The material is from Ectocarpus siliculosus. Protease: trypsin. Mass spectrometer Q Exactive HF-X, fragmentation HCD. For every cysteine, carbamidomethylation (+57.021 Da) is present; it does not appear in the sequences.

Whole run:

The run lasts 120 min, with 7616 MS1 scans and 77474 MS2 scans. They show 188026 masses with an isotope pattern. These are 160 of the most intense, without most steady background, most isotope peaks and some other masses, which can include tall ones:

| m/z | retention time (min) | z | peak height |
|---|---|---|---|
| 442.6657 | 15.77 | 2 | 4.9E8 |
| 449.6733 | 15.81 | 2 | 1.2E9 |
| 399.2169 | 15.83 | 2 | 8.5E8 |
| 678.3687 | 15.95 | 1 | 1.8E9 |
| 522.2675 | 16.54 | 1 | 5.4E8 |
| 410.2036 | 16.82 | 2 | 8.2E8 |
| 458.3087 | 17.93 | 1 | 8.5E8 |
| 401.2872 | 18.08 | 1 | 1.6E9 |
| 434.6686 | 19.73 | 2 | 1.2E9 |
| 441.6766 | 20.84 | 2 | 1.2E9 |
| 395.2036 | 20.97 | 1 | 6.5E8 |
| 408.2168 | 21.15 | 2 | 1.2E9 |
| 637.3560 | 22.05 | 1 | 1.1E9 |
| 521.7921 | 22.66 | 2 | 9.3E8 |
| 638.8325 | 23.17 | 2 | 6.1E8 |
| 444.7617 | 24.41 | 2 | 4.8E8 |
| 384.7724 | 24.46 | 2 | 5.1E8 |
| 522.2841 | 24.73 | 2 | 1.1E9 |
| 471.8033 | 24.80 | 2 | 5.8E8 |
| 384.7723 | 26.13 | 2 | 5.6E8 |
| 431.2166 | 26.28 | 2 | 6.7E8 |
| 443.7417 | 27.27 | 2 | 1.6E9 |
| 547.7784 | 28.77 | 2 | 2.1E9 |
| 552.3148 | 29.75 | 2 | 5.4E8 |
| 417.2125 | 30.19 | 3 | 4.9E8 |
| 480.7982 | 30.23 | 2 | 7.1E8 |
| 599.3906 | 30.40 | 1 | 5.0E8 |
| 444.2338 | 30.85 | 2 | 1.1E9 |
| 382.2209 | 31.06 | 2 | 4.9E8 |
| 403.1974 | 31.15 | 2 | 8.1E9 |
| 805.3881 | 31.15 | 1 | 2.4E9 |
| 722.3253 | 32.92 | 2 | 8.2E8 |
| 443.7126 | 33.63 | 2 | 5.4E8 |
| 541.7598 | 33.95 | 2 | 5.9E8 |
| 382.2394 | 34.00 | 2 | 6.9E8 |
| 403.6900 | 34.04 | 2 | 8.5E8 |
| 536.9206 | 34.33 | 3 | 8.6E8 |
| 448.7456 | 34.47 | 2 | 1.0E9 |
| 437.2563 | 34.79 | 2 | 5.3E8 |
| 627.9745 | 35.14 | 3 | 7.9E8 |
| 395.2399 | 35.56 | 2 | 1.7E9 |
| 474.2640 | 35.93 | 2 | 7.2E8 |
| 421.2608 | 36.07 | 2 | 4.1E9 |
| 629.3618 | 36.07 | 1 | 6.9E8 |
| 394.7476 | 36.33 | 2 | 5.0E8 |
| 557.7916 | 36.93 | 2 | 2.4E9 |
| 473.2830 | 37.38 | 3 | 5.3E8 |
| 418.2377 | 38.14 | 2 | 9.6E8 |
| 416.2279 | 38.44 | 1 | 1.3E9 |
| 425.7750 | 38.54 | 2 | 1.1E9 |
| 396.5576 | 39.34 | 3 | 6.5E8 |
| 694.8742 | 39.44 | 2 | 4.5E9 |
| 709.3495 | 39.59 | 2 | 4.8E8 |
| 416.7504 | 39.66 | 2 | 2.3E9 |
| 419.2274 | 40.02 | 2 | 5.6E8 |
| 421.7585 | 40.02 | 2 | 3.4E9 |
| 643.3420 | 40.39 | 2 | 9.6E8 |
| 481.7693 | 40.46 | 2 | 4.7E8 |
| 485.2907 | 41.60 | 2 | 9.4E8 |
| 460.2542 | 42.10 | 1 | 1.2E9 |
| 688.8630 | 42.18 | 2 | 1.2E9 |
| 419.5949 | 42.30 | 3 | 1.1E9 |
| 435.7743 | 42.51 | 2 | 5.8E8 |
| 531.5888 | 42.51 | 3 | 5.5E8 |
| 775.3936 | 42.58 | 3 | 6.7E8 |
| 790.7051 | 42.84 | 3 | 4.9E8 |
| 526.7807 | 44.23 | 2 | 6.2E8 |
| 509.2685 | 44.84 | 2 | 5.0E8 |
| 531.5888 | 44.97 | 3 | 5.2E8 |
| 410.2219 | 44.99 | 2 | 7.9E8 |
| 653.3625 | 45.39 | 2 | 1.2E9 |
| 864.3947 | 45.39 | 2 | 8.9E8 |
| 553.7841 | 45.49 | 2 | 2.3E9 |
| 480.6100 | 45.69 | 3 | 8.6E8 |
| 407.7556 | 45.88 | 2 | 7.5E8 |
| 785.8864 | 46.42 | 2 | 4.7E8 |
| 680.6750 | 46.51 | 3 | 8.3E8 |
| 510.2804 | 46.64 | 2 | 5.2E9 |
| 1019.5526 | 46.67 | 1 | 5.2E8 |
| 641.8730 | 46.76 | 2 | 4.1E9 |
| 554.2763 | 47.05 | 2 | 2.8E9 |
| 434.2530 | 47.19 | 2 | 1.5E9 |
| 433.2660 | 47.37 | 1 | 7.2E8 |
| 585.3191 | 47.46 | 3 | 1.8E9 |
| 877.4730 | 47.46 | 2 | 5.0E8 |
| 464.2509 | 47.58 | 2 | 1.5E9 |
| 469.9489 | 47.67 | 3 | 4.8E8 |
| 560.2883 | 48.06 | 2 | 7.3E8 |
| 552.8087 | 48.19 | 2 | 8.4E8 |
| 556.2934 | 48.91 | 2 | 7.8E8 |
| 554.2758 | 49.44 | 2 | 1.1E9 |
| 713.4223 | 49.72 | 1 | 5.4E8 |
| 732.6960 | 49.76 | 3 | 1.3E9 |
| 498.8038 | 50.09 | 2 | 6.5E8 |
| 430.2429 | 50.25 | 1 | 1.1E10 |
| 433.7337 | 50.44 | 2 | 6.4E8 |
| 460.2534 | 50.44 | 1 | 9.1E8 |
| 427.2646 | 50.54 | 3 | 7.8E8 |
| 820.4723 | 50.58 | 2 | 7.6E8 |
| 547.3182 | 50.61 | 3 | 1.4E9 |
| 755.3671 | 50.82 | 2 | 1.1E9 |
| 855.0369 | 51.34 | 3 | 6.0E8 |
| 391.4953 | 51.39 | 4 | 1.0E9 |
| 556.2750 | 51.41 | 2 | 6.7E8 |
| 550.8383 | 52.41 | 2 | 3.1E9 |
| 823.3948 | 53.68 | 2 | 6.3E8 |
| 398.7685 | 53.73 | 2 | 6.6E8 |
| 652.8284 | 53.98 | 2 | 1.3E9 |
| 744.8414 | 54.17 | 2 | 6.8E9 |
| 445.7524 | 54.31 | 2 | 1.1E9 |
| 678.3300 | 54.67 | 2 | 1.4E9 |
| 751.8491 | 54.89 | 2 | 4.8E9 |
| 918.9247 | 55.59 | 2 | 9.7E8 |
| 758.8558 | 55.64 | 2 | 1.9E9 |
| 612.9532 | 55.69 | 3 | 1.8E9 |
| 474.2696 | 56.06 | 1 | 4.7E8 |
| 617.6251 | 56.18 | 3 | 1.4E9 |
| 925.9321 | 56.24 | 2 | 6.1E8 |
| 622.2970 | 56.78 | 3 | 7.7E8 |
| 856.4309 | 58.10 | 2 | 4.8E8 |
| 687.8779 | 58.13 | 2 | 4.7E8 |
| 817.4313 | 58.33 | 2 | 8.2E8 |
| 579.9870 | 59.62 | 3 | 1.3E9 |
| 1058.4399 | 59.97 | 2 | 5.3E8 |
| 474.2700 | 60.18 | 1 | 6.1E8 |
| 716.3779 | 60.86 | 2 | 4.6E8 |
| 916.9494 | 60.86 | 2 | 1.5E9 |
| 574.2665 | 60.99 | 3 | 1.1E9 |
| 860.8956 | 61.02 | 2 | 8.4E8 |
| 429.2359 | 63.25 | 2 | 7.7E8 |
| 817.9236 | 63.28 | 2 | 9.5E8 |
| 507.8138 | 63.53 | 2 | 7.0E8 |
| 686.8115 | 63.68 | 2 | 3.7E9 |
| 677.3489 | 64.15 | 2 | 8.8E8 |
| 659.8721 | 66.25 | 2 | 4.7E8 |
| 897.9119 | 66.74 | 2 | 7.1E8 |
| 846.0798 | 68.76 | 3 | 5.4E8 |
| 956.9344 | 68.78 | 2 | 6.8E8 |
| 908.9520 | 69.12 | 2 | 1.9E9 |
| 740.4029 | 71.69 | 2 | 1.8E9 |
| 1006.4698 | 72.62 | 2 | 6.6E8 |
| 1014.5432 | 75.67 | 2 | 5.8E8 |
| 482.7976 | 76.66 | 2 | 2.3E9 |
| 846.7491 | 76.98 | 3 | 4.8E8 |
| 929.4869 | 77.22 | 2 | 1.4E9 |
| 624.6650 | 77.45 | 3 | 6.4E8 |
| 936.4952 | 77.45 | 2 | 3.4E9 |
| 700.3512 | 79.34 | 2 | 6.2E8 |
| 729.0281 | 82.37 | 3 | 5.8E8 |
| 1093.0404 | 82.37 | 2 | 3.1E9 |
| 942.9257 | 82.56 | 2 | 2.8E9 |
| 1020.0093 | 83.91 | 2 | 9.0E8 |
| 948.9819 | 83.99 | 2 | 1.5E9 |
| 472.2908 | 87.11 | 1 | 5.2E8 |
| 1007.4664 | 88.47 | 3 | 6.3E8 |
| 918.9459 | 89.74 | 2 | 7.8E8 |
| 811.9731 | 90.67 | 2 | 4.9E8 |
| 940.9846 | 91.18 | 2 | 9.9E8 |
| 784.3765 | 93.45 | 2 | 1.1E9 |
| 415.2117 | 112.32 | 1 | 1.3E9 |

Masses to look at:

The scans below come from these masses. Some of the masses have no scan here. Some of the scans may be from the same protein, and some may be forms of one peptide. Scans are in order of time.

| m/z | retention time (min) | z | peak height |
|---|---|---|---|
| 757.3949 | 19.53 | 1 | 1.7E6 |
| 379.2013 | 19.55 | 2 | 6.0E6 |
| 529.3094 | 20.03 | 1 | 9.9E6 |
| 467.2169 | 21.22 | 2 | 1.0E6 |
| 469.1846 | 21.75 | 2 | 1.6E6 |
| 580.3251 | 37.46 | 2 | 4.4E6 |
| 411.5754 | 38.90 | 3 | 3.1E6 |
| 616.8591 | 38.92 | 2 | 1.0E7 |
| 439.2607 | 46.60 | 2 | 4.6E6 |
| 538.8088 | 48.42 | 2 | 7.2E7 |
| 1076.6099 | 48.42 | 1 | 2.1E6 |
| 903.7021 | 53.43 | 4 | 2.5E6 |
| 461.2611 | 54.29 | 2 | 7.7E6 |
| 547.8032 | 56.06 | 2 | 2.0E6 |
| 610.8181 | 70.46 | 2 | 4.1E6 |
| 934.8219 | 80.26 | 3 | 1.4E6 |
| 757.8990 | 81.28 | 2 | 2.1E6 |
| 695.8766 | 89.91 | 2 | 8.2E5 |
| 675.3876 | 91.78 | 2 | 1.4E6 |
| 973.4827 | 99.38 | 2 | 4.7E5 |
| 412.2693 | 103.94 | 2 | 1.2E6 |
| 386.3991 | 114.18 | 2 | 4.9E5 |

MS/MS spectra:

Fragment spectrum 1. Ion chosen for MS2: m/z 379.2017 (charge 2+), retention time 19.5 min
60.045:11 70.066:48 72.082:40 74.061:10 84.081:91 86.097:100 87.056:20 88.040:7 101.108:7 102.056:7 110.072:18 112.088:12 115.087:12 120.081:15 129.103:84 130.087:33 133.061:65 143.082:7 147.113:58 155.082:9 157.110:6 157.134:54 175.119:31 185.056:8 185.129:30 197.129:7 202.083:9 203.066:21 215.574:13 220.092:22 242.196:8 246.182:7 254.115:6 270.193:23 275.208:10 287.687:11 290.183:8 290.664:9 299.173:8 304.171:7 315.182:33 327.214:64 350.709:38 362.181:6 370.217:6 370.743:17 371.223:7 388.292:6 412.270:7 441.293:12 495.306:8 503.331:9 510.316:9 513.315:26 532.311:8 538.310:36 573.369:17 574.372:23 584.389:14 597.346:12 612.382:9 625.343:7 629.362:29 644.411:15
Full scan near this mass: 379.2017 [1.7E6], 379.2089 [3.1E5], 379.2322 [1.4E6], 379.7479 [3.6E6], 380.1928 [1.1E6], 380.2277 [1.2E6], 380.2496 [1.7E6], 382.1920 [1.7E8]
ID: RLGPNSN 85%
Identified fragments: 60.045 [S immonium], 70.066 [P immonium], 86.097 [L/I immonium], 87.056 [N immonium], 112.088 [R-NH3 immonium], 133.061 [y1], 202.083 [y2-H2O], 203.066 [y2-NH3], 220.092 [y2], 242.196 [a2], 270.193 [b2], 304.171 [b6-H2O(2+)], 327.214 [b3], 510.316 [a5], 538.310 [b5], 597.346 [a6], 625.343 [b6]

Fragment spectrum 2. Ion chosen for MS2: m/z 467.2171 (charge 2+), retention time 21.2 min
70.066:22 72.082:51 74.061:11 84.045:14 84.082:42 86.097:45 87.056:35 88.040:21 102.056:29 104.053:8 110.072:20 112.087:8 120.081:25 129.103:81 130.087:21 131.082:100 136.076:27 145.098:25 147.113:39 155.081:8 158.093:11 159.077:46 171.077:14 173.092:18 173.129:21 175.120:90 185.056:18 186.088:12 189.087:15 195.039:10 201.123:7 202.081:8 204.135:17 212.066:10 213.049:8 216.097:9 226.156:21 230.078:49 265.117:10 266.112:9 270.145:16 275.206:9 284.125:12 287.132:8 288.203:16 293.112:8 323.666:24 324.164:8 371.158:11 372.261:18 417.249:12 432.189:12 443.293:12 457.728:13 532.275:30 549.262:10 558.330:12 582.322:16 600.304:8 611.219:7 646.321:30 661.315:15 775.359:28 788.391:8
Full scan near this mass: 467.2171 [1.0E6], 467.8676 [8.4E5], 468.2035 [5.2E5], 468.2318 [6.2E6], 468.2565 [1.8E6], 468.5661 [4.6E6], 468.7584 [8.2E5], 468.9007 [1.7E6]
ID: SANEDEIR 99%
Identified fragments: 84.045 [E-H2O immonium], 86.097 [L/I immonium], 87.056 [N immonium], 88.040 [D immonium], 102.056 [E immonium], 112.087 [R-NH3 immonium], 131.082 [a2], 158.093 [y1-NH3], 159.077 [b2], 175.120 [y1], 288.203 [y2], 417.249 [y3], 532.275 [y4], 661.315 [y5], 775.359 [y6]

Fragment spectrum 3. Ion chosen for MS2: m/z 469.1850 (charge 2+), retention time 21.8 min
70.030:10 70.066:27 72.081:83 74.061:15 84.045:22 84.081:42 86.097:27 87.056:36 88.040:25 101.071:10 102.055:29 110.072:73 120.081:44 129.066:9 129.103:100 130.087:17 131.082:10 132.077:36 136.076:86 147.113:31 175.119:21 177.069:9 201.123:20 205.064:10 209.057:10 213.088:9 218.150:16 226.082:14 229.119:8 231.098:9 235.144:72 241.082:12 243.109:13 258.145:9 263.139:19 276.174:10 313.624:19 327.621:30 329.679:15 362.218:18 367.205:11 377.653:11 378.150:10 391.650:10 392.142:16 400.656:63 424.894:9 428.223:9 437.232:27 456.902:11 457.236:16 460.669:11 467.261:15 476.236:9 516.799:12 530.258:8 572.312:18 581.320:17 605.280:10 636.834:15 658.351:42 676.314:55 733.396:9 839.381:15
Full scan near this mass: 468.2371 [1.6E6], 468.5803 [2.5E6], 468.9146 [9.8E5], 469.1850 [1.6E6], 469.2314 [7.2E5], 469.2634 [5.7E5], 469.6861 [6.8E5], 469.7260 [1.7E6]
ID: none found

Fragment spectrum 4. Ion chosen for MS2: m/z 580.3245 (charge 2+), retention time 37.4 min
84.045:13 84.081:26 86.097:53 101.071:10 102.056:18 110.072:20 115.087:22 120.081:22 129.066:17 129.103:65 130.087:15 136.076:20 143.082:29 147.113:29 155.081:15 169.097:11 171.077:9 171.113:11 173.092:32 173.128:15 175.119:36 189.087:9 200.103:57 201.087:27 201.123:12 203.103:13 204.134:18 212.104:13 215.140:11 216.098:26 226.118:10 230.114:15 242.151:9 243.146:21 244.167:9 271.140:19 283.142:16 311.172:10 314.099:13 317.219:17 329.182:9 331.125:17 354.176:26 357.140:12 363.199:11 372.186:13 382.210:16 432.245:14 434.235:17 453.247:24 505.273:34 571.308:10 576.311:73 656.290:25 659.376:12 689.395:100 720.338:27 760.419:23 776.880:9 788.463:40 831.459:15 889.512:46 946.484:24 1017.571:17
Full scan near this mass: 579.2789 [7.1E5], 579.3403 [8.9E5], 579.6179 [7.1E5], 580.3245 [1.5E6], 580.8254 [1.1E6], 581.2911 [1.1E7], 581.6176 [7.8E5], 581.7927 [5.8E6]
ID: AAGATVIAAASTR 99%
Identified fragments: 86.097 [L/I immonium], 101.071 [internal AG-CO], 115.087 [a2], 129.066 [internal AG], 143.082 [b2], 155.081 [internal AT-H2O], 171.077 [internal ST-H2O], 173.092 [internal AT], 173.128 [internal TV-CO], 175.119 [y1], 189.087 [internal ST], 200.103 [b3], 201.123 [internal TV], 212.104 [internal GAT-H2O], 230.114 [internal GAT], 243.146 [a4], 271.140 [b4], 329.182 [internal GATV], 354.176 [b5-H2O], 363.199 [y3], 372.186 [b5], 434.235 [y4], 453.247 [b6-H2O], 505.273 [y5], 576.311 [y6], 689.395 [y7], 788.463 [y8], 889.512 [y9], 1017.571 [y11]
Likely also present: TNDATNLDLGK/2 at m/z 581.29, with 147.113 [y1], 204.134 [y2], 216.098 [b2], 317.219 [y3], 331.125 [b3], 432.245 [y4], 659.376 [y6], 760.419 [y7], 831.459 [y8], 946.484 [y9]

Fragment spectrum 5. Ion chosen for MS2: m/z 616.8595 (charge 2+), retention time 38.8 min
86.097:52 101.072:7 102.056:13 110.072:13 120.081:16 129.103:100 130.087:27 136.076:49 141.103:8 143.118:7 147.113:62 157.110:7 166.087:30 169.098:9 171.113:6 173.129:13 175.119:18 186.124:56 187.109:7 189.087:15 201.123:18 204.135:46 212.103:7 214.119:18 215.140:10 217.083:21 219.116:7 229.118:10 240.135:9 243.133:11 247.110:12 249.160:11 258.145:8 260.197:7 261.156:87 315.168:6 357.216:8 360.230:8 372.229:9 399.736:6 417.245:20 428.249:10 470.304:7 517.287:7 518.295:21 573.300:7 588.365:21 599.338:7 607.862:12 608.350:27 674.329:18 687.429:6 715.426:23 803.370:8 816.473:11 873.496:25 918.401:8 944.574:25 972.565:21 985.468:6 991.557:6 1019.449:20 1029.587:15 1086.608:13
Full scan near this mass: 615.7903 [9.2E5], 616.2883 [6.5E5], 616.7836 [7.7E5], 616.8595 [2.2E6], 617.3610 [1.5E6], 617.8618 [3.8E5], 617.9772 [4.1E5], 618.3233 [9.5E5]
ID: RFVNVVTGVGGK 99%
Identified fragments: 120.081 [F immonium], 129.103 [y1-H2O], 130.087 [y1-NH3], 147.113 [y1], 186.124 [y2-H2O], 187.109 [y2-NH3], 204.135 [y2], 214.119 [internal GVG], 240.135 [internal VTG-H2O], 258.145 [internal VTG], 261.156 [y3], 315.168 [internal TGVG], 357.216 [internal VVTG], 399.736 [b7-H2O(2+)], 417.245 [y5], 428.249 [b8-H2O(2+)], 517.287 [b4], 518.295 [y6], 608.350 [prec-NH3(2+)], 687.429 [a6], 715.426 [b6], 816.473 [b7], 873.496 [b8], 944.574 [a9], 972.565 [b9], 1029.587 [b10], 1086.608 [b11]

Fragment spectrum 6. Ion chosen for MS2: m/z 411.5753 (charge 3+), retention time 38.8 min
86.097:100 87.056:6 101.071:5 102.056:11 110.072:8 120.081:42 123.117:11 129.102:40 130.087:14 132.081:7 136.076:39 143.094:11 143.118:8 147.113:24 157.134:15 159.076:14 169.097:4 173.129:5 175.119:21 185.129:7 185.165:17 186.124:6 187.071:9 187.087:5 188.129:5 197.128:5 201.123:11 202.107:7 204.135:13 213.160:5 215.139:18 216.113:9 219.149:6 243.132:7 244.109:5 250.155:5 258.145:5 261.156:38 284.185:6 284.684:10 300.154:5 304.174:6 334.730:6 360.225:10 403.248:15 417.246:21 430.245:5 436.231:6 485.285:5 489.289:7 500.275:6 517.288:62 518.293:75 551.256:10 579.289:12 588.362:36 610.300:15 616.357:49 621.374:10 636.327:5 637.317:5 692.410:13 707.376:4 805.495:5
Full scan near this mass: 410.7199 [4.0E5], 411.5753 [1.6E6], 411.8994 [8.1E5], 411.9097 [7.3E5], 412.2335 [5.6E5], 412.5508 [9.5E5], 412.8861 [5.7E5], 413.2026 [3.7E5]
Same neutral mass as scan 5, at another charge and at about the same time. Recurring here: scan 5's b4, y1, y2, y3, y5 and y6.
ID: RFVNVVTGVGGK 99%
Identified fragments: 87.056 [N immonium], 120.081 [F immonium], 129.102 [y1-H2O], 130.087 [y1-NH3], 147.113 [y1], 186.124 [y2-H2O], 204.135 [y2], 258.145 [internal VTG], 261.156 [y3], 304.174 [b2], 360.225 [y4], 403.248 [b3], 417.246 [y5], 517.288 [b4], 518.293 [y6], 588.362 [a5], 616.357 [b5]

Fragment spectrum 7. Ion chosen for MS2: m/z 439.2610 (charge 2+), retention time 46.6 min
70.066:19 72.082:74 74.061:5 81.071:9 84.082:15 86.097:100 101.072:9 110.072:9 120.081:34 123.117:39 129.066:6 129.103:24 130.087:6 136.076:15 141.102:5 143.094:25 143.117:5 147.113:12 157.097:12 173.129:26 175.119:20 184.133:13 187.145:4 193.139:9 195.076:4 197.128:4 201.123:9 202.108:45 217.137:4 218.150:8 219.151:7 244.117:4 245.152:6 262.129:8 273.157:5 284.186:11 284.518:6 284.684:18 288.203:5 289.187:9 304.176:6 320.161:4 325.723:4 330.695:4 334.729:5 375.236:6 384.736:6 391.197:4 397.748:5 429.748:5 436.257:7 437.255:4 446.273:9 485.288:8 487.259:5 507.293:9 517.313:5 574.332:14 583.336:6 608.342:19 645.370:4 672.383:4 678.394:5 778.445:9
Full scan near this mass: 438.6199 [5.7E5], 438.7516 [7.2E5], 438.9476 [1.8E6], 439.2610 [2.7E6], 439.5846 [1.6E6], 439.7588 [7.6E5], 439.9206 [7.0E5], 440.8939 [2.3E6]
ID: VGITAFAAK 99%
Identified fragments: 72.082 [V immonium], 74.061 [T immonium], 84.082 [K-NH3 immonium], 86.097 [L/I immonium], 120.081 [F immonium], 129.103 [a2], 130.087 [y1-NH3], 147.113 [y1], 157.097 [b2], 201.123 [y2-NH3], 218.150 [y2], 289.187 [y3], 320.161 [internal TAF], 391.197 [internal TAFA], 436.257 [y4], 507.293 [y5], 608.342 [y6], 778.445 [y8]

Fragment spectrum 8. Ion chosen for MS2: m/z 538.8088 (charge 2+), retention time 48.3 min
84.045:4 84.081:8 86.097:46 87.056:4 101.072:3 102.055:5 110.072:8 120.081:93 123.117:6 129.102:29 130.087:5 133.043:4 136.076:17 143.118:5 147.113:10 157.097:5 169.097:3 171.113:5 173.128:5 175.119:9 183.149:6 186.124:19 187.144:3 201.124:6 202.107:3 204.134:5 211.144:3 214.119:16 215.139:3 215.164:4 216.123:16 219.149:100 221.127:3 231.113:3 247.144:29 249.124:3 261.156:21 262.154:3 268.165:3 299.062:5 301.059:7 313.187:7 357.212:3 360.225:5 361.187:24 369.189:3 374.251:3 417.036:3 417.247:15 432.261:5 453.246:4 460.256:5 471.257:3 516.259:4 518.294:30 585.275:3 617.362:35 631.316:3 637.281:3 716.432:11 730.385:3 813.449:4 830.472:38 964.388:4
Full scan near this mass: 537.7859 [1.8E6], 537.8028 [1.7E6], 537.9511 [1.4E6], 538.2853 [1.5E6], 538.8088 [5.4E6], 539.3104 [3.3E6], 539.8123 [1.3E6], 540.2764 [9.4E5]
Relative to scan 6, the neutral mass is about 156.10 Da lighter. Recurring here: that scan's y1, y2, y3, y4, y5 and y6. Shifted by that mass: that scan's b3 to 247.144 (b2 here), b4 to 361.187 (b3 here), b5 to 460.256 (b4 here).
ID: FVNVVTGVGGK 99%
Identified fragments: 84.081 [K-NH3 immonium], 87.056 [N immonium], 120.081 [F immonium], 129.102 [y1-H2O], 130.087 [y1-NH3], 147.113 [y1], 157.097 [internal GV], 173.128 [internal VT-CO], 186.124 [y2-H2O], 201.124 [internal VT], 204.134 [y2], 214.119 [internal VN], 219.149 [a2], 247.144 [b2], 261.156 [y3], 313.187 [internal VNV], 357.212 [internal VVTG], 360.225 [y4], 361.187 [b3], 417.247 [y5], 432.261 [a4], 460.256 [b4], 518.294 [y6], 617.362 [y7], 716.432 [y8], 813.449 [y9-NH3], 830.472 [y9]

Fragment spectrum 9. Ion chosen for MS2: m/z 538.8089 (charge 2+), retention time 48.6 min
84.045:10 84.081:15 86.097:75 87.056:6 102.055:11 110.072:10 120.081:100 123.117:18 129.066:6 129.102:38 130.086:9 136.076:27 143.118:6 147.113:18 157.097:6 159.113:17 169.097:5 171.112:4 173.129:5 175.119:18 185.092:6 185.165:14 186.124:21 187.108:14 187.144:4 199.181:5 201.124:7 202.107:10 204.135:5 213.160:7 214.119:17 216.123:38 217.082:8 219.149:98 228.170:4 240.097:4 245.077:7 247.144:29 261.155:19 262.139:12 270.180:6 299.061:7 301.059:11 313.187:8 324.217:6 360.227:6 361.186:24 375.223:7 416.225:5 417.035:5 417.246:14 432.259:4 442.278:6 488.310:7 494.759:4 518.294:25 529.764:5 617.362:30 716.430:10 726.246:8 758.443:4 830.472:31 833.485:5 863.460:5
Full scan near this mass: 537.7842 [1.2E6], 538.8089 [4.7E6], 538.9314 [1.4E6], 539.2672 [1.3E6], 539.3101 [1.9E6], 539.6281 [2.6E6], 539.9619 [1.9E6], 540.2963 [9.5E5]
Same precursor as scan 8 and at about the same time. Recurring here: that scan's y2, y3, y4, y5, y6, y7, y8 and y9.
ID: FVNVVTGVGGK 99%
Identified fragments: 84.081 [K-NH3 immonium], 87.056 [N immonium], 120.081 [F immonium], 129.102 [y1-H2O], 130.086 [y1-NH3], 147.113 [y1], 157.097 [internal GV], 173.129 [internal VT-CO], 186.124 [y2-H2O], 187.108 [y2-NH3], 201.124 [internal VT], 204.135 [y2], 214.119 [internal VN], 219.149 [a2], 247.144 [b2], 261.155 [y3], 313.187 [internal VNV], 360.227 [y4], 361.186 [b3], 417.246 [y5], 518.294 [y6], 617.362 [y7], 716.430 [y8], 830.472 [y9]

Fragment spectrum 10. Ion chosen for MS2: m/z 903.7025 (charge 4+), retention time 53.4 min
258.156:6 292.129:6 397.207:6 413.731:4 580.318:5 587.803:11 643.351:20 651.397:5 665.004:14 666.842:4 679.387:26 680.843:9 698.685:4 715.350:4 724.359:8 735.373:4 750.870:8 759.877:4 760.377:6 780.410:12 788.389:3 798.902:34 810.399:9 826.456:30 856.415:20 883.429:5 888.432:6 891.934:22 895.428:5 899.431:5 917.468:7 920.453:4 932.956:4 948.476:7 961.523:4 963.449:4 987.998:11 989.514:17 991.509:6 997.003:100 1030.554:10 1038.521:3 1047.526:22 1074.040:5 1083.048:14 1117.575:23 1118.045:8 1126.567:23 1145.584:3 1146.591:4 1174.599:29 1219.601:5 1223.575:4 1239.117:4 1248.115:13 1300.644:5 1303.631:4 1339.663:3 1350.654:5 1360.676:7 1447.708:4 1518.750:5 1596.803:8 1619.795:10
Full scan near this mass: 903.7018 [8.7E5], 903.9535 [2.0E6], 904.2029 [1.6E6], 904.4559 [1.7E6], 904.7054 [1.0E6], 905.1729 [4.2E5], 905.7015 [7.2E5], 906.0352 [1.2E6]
ID: no reliable match
Several fragments fit a peptide of similar m/z: RTPPAGVFYQGWSATPIANGSLGHDIHHPRGDAK/4 at m/z 903.46, with 258.156 [b2], 580.318 [b6], 643.351 [y6], 679.387 [b7], 780.410 [y7], 826.456 [b8], 917.468 [y8], 989.514 [b9], 1030.554 [y9], 1117.575 [b10], 1145.584 [y10], 1174.599 [b11], 1339.663 [y12], 1360.676 [b12], 1447.708 [b13], 1518.750 [b14], 1596.803 [y15], 1619.795 [b15]

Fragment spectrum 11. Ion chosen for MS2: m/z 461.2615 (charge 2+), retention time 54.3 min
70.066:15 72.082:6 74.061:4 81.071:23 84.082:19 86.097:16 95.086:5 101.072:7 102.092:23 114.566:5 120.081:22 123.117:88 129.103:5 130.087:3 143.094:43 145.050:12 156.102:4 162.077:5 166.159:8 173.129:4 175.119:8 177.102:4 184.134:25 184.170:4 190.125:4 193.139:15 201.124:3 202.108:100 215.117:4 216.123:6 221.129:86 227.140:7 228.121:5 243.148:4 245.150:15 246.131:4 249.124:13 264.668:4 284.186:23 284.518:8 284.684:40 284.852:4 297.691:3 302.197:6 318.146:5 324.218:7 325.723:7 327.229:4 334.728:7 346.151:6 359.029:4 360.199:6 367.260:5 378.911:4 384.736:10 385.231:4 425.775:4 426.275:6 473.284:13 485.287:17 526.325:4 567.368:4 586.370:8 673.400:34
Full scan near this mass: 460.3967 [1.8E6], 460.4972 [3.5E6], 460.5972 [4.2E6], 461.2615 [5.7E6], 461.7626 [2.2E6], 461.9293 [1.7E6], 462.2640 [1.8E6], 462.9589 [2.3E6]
ID: TFSLLNAR 99%
Identified fragments: 74.061 [a1], 86.097 [L/I immonium], 120.081 [F immonium], 175.119 [y1], 221.129 [a2], 249.124 [b2], 318.146 [b3-H2O], 360.199 [y3], 473.284 [y4], 586.370 [y5], 673.400 [y6]

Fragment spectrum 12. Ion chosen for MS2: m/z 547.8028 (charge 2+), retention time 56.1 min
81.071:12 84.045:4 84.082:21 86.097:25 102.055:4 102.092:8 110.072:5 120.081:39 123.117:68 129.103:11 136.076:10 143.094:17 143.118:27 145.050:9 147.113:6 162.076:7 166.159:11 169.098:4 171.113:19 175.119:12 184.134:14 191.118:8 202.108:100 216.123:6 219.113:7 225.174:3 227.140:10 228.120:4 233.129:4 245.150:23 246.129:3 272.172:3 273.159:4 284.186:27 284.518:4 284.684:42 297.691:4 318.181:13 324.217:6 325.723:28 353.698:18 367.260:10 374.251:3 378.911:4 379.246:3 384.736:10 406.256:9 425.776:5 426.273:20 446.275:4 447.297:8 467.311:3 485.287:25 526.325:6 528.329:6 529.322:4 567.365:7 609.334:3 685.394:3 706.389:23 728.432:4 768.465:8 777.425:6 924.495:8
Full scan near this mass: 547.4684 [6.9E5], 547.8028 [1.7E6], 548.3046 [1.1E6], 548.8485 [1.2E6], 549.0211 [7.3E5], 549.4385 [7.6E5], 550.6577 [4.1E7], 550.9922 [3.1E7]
ID: AVFAPYGTLR 99%
Identified fragments: 86.097 [L/I immonium], 120.081 [F immonium], 136.076 [Y immonium], 143.118 [a2], 171.113 [b2], 175.119 [y1], 318.181 [b3], 353.698 [y6(2+)], 446.275 [y4], 609.334 [y5], 706.389 [y6], 777.425 [y7], 924.495 [y8]

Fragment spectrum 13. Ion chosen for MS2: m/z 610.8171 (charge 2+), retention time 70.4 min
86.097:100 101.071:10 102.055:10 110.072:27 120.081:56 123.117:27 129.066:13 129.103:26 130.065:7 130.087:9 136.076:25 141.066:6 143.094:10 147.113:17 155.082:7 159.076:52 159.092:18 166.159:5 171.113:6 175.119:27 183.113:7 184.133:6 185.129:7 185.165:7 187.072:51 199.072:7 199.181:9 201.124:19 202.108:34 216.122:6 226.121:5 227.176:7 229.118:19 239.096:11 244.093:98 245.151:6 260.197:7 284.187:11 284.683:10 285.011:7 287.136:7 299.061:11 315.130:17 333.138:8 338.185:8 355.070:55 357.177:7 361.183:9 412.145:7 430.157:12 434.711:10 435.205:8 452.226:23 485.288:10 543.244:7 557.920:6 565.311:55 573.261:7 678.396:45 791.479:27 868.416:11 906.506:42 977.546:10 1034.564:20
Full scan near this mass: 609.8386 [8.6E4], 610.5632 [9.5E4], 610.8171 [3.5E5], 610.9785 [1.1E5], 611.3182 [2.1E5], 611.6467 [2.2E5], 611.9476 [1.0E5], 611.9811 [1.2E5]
ID: DAGADLLLNYR 99%
Identified fragments: 86.097 [L/I immonium], 101.071 [internal AG-CO], 129.066 [internal AG], 136.076 [Y immonium], 159.076 [a2], 175.119 [y1], 187.072 [b2], 199.181 [internal LL-CO], 201.124 [internal DL-CO], 227.176 [internal LL], 229.118 [internal DL], 244.093 [b3], 287.136 [a4], 315.130 [b4], 338.185 [y2], 357.177 [internal GADL], 412.145 [b5-H2O], 430.157 [b5], 452.226 [y3], 543.244 [b6], 565.311 [y4], 678.396 [y5], 791.479 [y6], 906.506 [y7], 977.546 [y8], 1034.564 [y9]

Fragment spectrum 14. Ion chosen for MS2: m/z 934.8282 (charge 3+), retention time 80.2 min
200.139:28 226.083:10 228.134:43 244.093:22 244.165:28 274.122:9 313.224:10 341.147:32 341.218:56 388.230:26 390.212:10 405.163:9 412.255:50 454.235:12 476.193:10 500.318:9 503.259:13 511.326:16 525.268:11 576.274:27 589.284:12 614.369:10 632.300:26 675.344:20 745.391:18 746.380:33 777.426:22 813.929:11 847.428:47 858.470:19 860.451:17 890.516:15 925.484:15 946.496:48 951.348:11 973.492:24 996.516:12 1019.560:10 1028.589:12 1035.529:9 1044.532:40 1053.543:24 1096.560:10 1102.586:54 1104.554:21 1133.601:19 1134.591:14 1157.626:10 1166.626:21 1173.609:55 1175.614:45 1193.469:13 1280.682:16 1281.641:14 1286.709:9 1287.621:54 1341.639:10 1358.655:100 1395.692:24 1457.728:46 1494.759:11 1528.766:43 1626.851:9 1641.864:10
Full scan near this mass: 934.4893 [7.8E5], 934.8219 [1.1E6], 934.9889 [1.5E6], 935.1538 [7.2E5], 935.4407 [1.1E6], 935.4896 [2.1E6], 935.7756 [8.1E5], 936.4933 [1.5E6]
ID: YQTKPELPFAPGGEIAGVVTAVGEGSAR picked at isotope +1 90%
Identified fragments: 226.083 [internal GGE-H2O], 228.134 [internal AGV], 244.093 [internal GGE], 274.122 [b2-H2O], 341.147 [internal PGGE], 341.218 [internal IAGV], 390.212 [y4], 503.259 [b4-H2O], 525.268 [internal PGGEIA], 576.274 [y6], 675.344 [y7], 746.380 [y8], 813.929 [y18(2+)], 847.428 [y9], 860.451 [b7], 946.496 [y10], 1102.586 [y12], 1133.601 [b23-NH3(2+)], 1175.614 [b10], 1286.709 [y14], 1626.851 [y18]

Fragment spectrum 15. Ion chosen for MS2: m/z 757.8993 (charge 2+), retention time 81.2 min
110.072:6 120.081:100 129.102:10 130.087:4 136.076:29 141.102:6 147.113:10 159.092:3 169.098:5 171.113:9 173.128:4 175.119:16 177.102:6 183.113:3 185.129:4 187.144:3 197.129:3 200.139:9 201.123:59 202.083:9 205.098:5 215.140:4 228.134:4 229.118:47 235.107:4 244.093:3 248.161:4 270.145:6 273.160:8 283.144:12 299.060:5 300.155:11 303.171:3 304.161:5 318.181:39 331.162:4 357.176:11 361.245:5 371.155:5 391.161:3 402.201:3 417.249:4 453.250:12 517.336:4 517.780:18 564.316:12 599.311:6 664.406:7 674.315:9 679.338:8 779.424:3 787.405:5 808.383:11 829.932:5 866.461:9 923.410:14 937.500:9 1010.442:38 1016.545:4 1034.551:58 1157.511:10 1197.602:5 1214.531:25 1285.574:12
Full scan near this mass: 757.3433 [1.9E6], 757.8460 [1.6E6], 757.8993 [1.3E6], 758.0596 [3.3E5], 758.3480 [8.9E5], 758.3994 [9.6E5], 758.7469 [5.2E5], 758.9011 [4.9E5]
ID: LGFYPASDFGVLTK 99%
Identified fragments: 120.081 [F immonium], 129.102 [y1-H2O], 130.087 [y1-NH3], 136.076 [Y immonium], 141.102 [internal PA-CO], 147.113 [y1], 169.098 [internal PA], 171.113 [b2], 177.102 [internal GF-CO], 187.144 [internal LT-CO], 197.129 [internal LT-H2O], 205.098 [internal GF], 215.140 [internal LT], 248.161 [y2], 318.181 [b3], 361.245 [y3], 371.155 [internal PASD], 517.336 [y5], 517.780 [y10(2+)], 599.311 [y11(2+)], 664.406 [y6], 779.424 [y7], 866.461 [y8], 937.500 [y9], 1016.545 [y10-H2O], 1034.551 [y10]
Likely also present: DLAGFSDEDFLER/2 at m/z 757.34, with 175.119 [y1], 229.118 [b2], 300.155 [b3], 304.161 [y2], 357.176 [b4], 417.249 [y3], 564.316 [y4], 679.338 [y5], 808.383 [y6], 923.410 [y7], 1010.442 [y8], 1157.511 [y9], 1214.531 [y10], 1285.574 [y11]

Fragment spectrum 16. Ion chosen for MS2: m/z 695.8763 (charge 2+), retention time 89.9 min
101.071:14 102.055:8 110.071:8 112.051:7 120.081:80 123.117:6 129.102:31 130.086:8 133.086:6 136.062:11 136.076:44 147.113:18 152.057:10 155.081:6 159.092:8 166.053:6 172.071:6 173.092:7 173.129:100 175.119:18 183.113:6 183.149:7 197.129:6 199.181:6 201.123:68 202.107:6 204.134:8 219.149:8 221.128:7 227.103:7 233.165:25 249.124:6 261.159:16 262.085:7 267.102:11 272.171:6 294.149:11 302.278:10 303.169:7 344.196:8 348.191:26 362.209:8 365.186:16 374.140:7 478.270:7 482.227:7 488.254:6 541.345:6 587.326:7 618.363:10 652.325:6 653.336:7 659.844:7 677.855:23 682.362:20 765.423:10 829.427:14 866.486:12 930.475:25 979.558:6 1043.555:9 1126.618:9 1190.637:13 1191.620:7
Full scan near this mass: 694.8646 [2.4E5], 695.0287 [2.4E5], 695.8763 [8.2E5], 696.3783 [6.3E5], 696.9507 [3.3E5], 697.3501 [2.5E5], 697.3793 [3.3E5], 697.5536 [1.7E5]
ID: TVFLTFGFLAM(ox)K 99%
Identified fragments: 120.081 [F immonium], 129.102 [y1-H2O], 130.086 [y1-NH3], 147.113 [y1], 173.129 [a2], 183.113 [b2-H2O], 201.123 [b2], 221.128 [internal TF-CO], 233.165 [internal FL-CO], 249.124 [internal TF], 261.159 [internal FL], 294.149 [y2], 344.196 [internal FLT-H2O], 348.191 [b3], 362.209 [internal FLT], 365.186 [y3], 478.270 [y4], 618.363 [y6-CH4SO], 682.362 [y6], 829.427 [y7], 930.475 [y8], 979.558 [y9-CH4SO], 1043.555 [y9], 1190.637 [y10]

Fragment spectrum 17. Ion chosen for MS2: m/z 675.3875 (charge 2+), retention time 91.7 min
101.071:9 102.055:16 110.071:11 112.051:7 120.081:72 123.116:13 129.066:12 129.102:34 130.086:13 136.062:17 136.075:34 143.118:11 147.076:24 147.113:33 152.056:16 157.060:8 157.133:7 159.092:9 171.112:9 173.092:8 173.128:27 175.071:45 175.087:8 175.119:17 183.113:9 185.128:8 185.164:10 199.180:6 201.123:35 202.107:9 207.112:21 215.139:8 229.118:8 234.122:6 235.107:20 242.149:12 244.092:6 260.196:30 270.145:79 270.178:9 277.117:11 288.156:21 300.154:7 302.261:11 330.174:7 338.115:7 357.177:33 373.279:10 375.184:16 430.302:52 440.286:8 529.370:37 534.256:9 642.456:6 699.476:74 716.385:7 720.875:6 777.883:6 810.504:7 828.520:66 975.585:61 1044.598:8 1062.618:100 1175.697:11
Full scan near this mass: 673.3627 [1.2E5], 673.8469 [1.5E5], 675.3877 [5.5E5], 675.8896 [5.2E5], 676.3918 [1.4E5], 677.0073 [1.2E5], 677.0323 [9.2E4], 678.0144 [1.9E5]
ID: SSLSFEGIVGLLK 99%
Identified fragments: 102.055 [E immonium], 120.081 [F immonium], 129.102 [y1-H2O], 130.086 [y1-NH3], 143.118 [internal GI-CO], 147.076 [a2], 147.113 [y1], 157.060 [b2-H2O], 171.112 [internal GI], 173.128 [internal SL-CO], 175.071 [b2], 183.113 [internal SL-H2O], 201.123 [internal SL], 207.112 [internal SF-CO], 235.107 [internal SF], 260.196 [y2], 270.145 [b3-H2O], 277.117 [internal FE], 288.156 [b3], 300.154 [internal EGI], 357.177 [b4-H2O], 373.279 [y3], 375.184 [b4], 430.302 [y4], 529.370 [y5], 642.456 [y6], 699.476 [y7], 810.504 [y8-H2O], 828.520 [y8], 975.585 [y9], 1044.598 [y10-H2O], 1062.618 [y10], 1175.697 [y11]

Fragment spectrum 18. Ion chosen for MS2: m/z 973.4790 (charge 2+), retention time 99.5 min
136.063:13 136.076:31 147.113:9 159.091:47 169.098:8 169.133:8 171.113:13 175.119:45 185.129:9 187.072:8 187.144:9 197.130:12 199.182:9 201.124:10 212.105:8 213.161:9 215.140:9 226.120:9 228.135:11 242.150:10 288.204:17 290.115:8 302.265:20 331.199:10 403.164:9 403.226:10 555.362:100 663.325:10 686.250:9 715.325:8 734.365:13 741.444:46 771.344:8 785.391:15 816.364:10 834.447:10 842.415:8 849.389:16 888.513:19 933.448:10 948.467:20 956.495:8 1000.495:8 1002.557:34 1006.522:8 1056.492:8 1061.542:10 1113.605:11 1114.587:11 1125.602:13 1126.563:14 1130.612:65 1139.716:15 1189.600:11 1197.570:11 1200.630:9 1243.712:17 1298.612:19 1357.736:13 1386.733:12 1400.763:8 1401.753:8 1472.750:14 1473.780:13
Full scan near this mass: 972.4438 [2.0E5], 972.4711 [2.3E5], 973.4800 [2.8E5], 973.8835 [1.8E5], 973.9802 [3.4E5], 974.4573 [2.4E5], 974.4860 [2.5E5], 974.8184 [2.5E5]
ID: ADWTDNIQNFWPAVIR 99%
Identified fragments: 159.091 [W immonium], 169.098 [internal PA], 171.113 [internal AV], 175.119 [y1], 187.072 [b2], 213.161 [internal VI], 228.135 [internal NI], 242.150 [internal IQ], 288.204 [y2], 403.164 [internal DWT], 555.362 [y5], 686.250 [b6-NH3], 741.444 [y6], 816.364 [b7], 888.513 [y7], 1002.557 [y8], 1130.612 [y9], 1243.712 [y10], 1357.736 [y11]

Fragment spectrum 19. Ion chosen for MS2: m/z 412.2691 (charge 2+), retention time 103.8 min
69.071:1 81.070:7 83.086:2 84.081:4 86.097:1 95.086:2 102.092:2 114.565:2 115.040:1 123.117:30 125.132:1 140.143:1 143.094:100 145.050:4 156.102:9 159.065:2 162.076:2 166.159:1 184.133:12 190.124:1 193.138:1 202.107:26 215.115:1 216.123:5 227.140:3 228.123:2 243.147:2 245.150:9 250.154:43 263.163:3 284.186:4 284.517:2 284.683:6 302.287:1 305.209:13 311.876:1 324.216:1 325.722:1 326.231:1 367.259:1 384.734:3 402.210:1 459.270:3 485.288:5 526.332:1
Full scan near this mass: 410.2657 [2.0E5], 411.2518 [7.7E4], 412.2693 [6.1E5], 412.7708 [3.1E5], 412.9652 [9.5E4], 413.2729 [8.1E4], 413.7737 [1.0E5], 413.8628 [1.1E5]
ID: not identified

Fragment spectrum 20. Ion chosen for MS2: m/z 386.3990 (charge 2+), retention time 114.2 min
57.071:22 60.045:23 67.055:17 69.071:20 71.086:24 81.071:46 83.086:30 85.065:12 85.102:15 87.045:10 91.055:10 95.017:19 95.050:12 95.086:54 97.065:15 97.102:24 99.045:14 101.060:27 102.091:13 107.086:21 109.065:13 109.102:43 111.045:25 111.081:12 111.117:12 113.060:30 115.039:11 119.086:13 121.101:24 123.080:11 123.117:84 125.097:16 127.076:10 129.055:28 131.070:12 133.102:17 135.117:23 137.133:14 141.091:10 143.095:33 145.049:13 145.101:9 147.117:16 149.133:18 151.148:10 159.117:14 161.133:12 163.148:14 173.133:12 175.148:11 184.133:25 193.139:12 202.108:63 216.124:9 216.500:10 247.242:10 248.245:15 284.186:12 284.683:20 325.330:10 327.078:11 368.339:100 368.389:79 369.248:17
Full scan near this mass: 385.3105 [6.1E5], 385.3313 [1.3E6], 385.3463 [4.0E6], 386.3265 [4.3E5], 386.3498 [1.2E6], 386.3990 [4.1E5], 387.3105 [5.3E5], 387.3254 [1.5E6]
ID: not identified

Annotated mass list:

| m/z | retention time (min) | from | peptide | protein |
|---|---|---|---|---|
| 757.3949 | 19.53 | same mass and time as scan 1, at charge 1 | RLGPNSN | 40S ribosomal protein S30 (D8LG80) |
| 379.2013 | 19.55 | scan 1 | RLGPNSN | 40S ribosomal protein S30 (D8LG80) |
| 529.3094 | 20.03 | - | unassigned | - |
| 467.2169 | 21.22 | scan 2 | SANEDEIR | Trinucleotide repeat containing 4, isoform CRA_d (D7FV60) |
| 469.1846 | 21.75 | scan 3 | unassigned | - |
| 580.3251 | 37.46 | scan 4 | AAGATVIAAASTR | NADPH:quinone oxidoreductase (D8LJN9) |
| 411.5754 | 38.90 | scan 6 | RFVNVVTGVGGK | 40S ribosomal protein S30 (D8LG80) |
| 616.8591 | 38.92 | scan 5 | RFVNVVTGVGGK | 40S ribosomal protein S30 (D8LG80) |
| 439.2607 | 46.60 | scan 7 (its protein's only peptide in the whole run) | VGITAFAAK | GCSH (rests on one peptide) |
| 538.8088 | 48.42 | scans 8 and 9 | FVNVVTGVGGK | 40S ribosomal protein S30 (D8LG80) |
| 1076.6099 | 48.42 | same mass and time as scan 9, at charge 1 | FVNVVTGVGGK | 40S ribosomal protein S30 (D8LG80) |
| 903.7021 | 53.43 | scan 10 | unassigned | - |
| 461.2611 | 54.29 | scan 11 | TFSLLNAR | Tryptophan-rich sensory-like protein (D7FNA8) |
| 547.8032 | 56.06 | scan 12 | AVFAPYGTLR | Trinucleotide repeat containing 4, isoform CRA_d (D7FV60) |
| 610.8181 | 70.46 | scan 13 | DAGADLLLNYR | NADPH:quinone oxidoreductase (D8LJN9) |
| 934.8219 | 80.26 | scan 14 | YQTKPELPFAPGGEIAGVVTAVGEGSAR picked at isotope +1 | NADPH:quinone oxidoreductase (D8LJN9) |
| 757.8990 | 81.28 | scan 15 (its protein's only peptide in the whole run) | LGFYPASDFGVLTK | ubiquitinyl hydrolase 1 (D8LRI4) (rests on one peptide) |
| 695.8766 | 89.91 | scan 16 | TVFLTFGFLAM(ox)K | Tryptophan-rich sensory-like protein (D7FNA8) |
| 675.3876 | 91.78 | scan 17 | SSLSFEGIVGLLK | TMT |
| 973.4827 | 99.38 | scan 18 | ADWTDNIQNFWPAVIR | TMT |
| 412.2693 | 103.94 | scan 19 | unassigned | - |
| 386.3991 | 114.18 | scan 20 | unassigned | - |

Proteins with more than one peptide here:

- Scans 1, 5, 6, 8 and 9: 3 peptides of 40S ribosomal protein S30 (Esi_0158_0028, D8LG80). These scans cover residues 43-61 of its 65 residues.
- Scans 2 and 12: 2 peptides of Trinucleotide repeat containing 4, isoform CRA_d (Esi_0289_0017, D7FV60). These scans cover residues 141-158 of its 494 residues.
- Scans 4, 13 and 14: 3 peptides of NADPH:quinone oxidoreductase (Esi_0026_0144, D8LJN9). These scans cover residues 52-79, 163-175 and 183-193 of its 353 residues.
- Scans 11 and 16: 2 peptides of Tryptophan-rich sensory-like protein (Esi_0178_0021, D7FNA8). These scans cover residues 130-141 and 144-151 of its 296 residues.
- Scans 17 and 18: 2 peptides of Gamma-tocopherol methyltransferase (TMT, D8LHY0). These scans cover residues 333-361 of its 395 residues.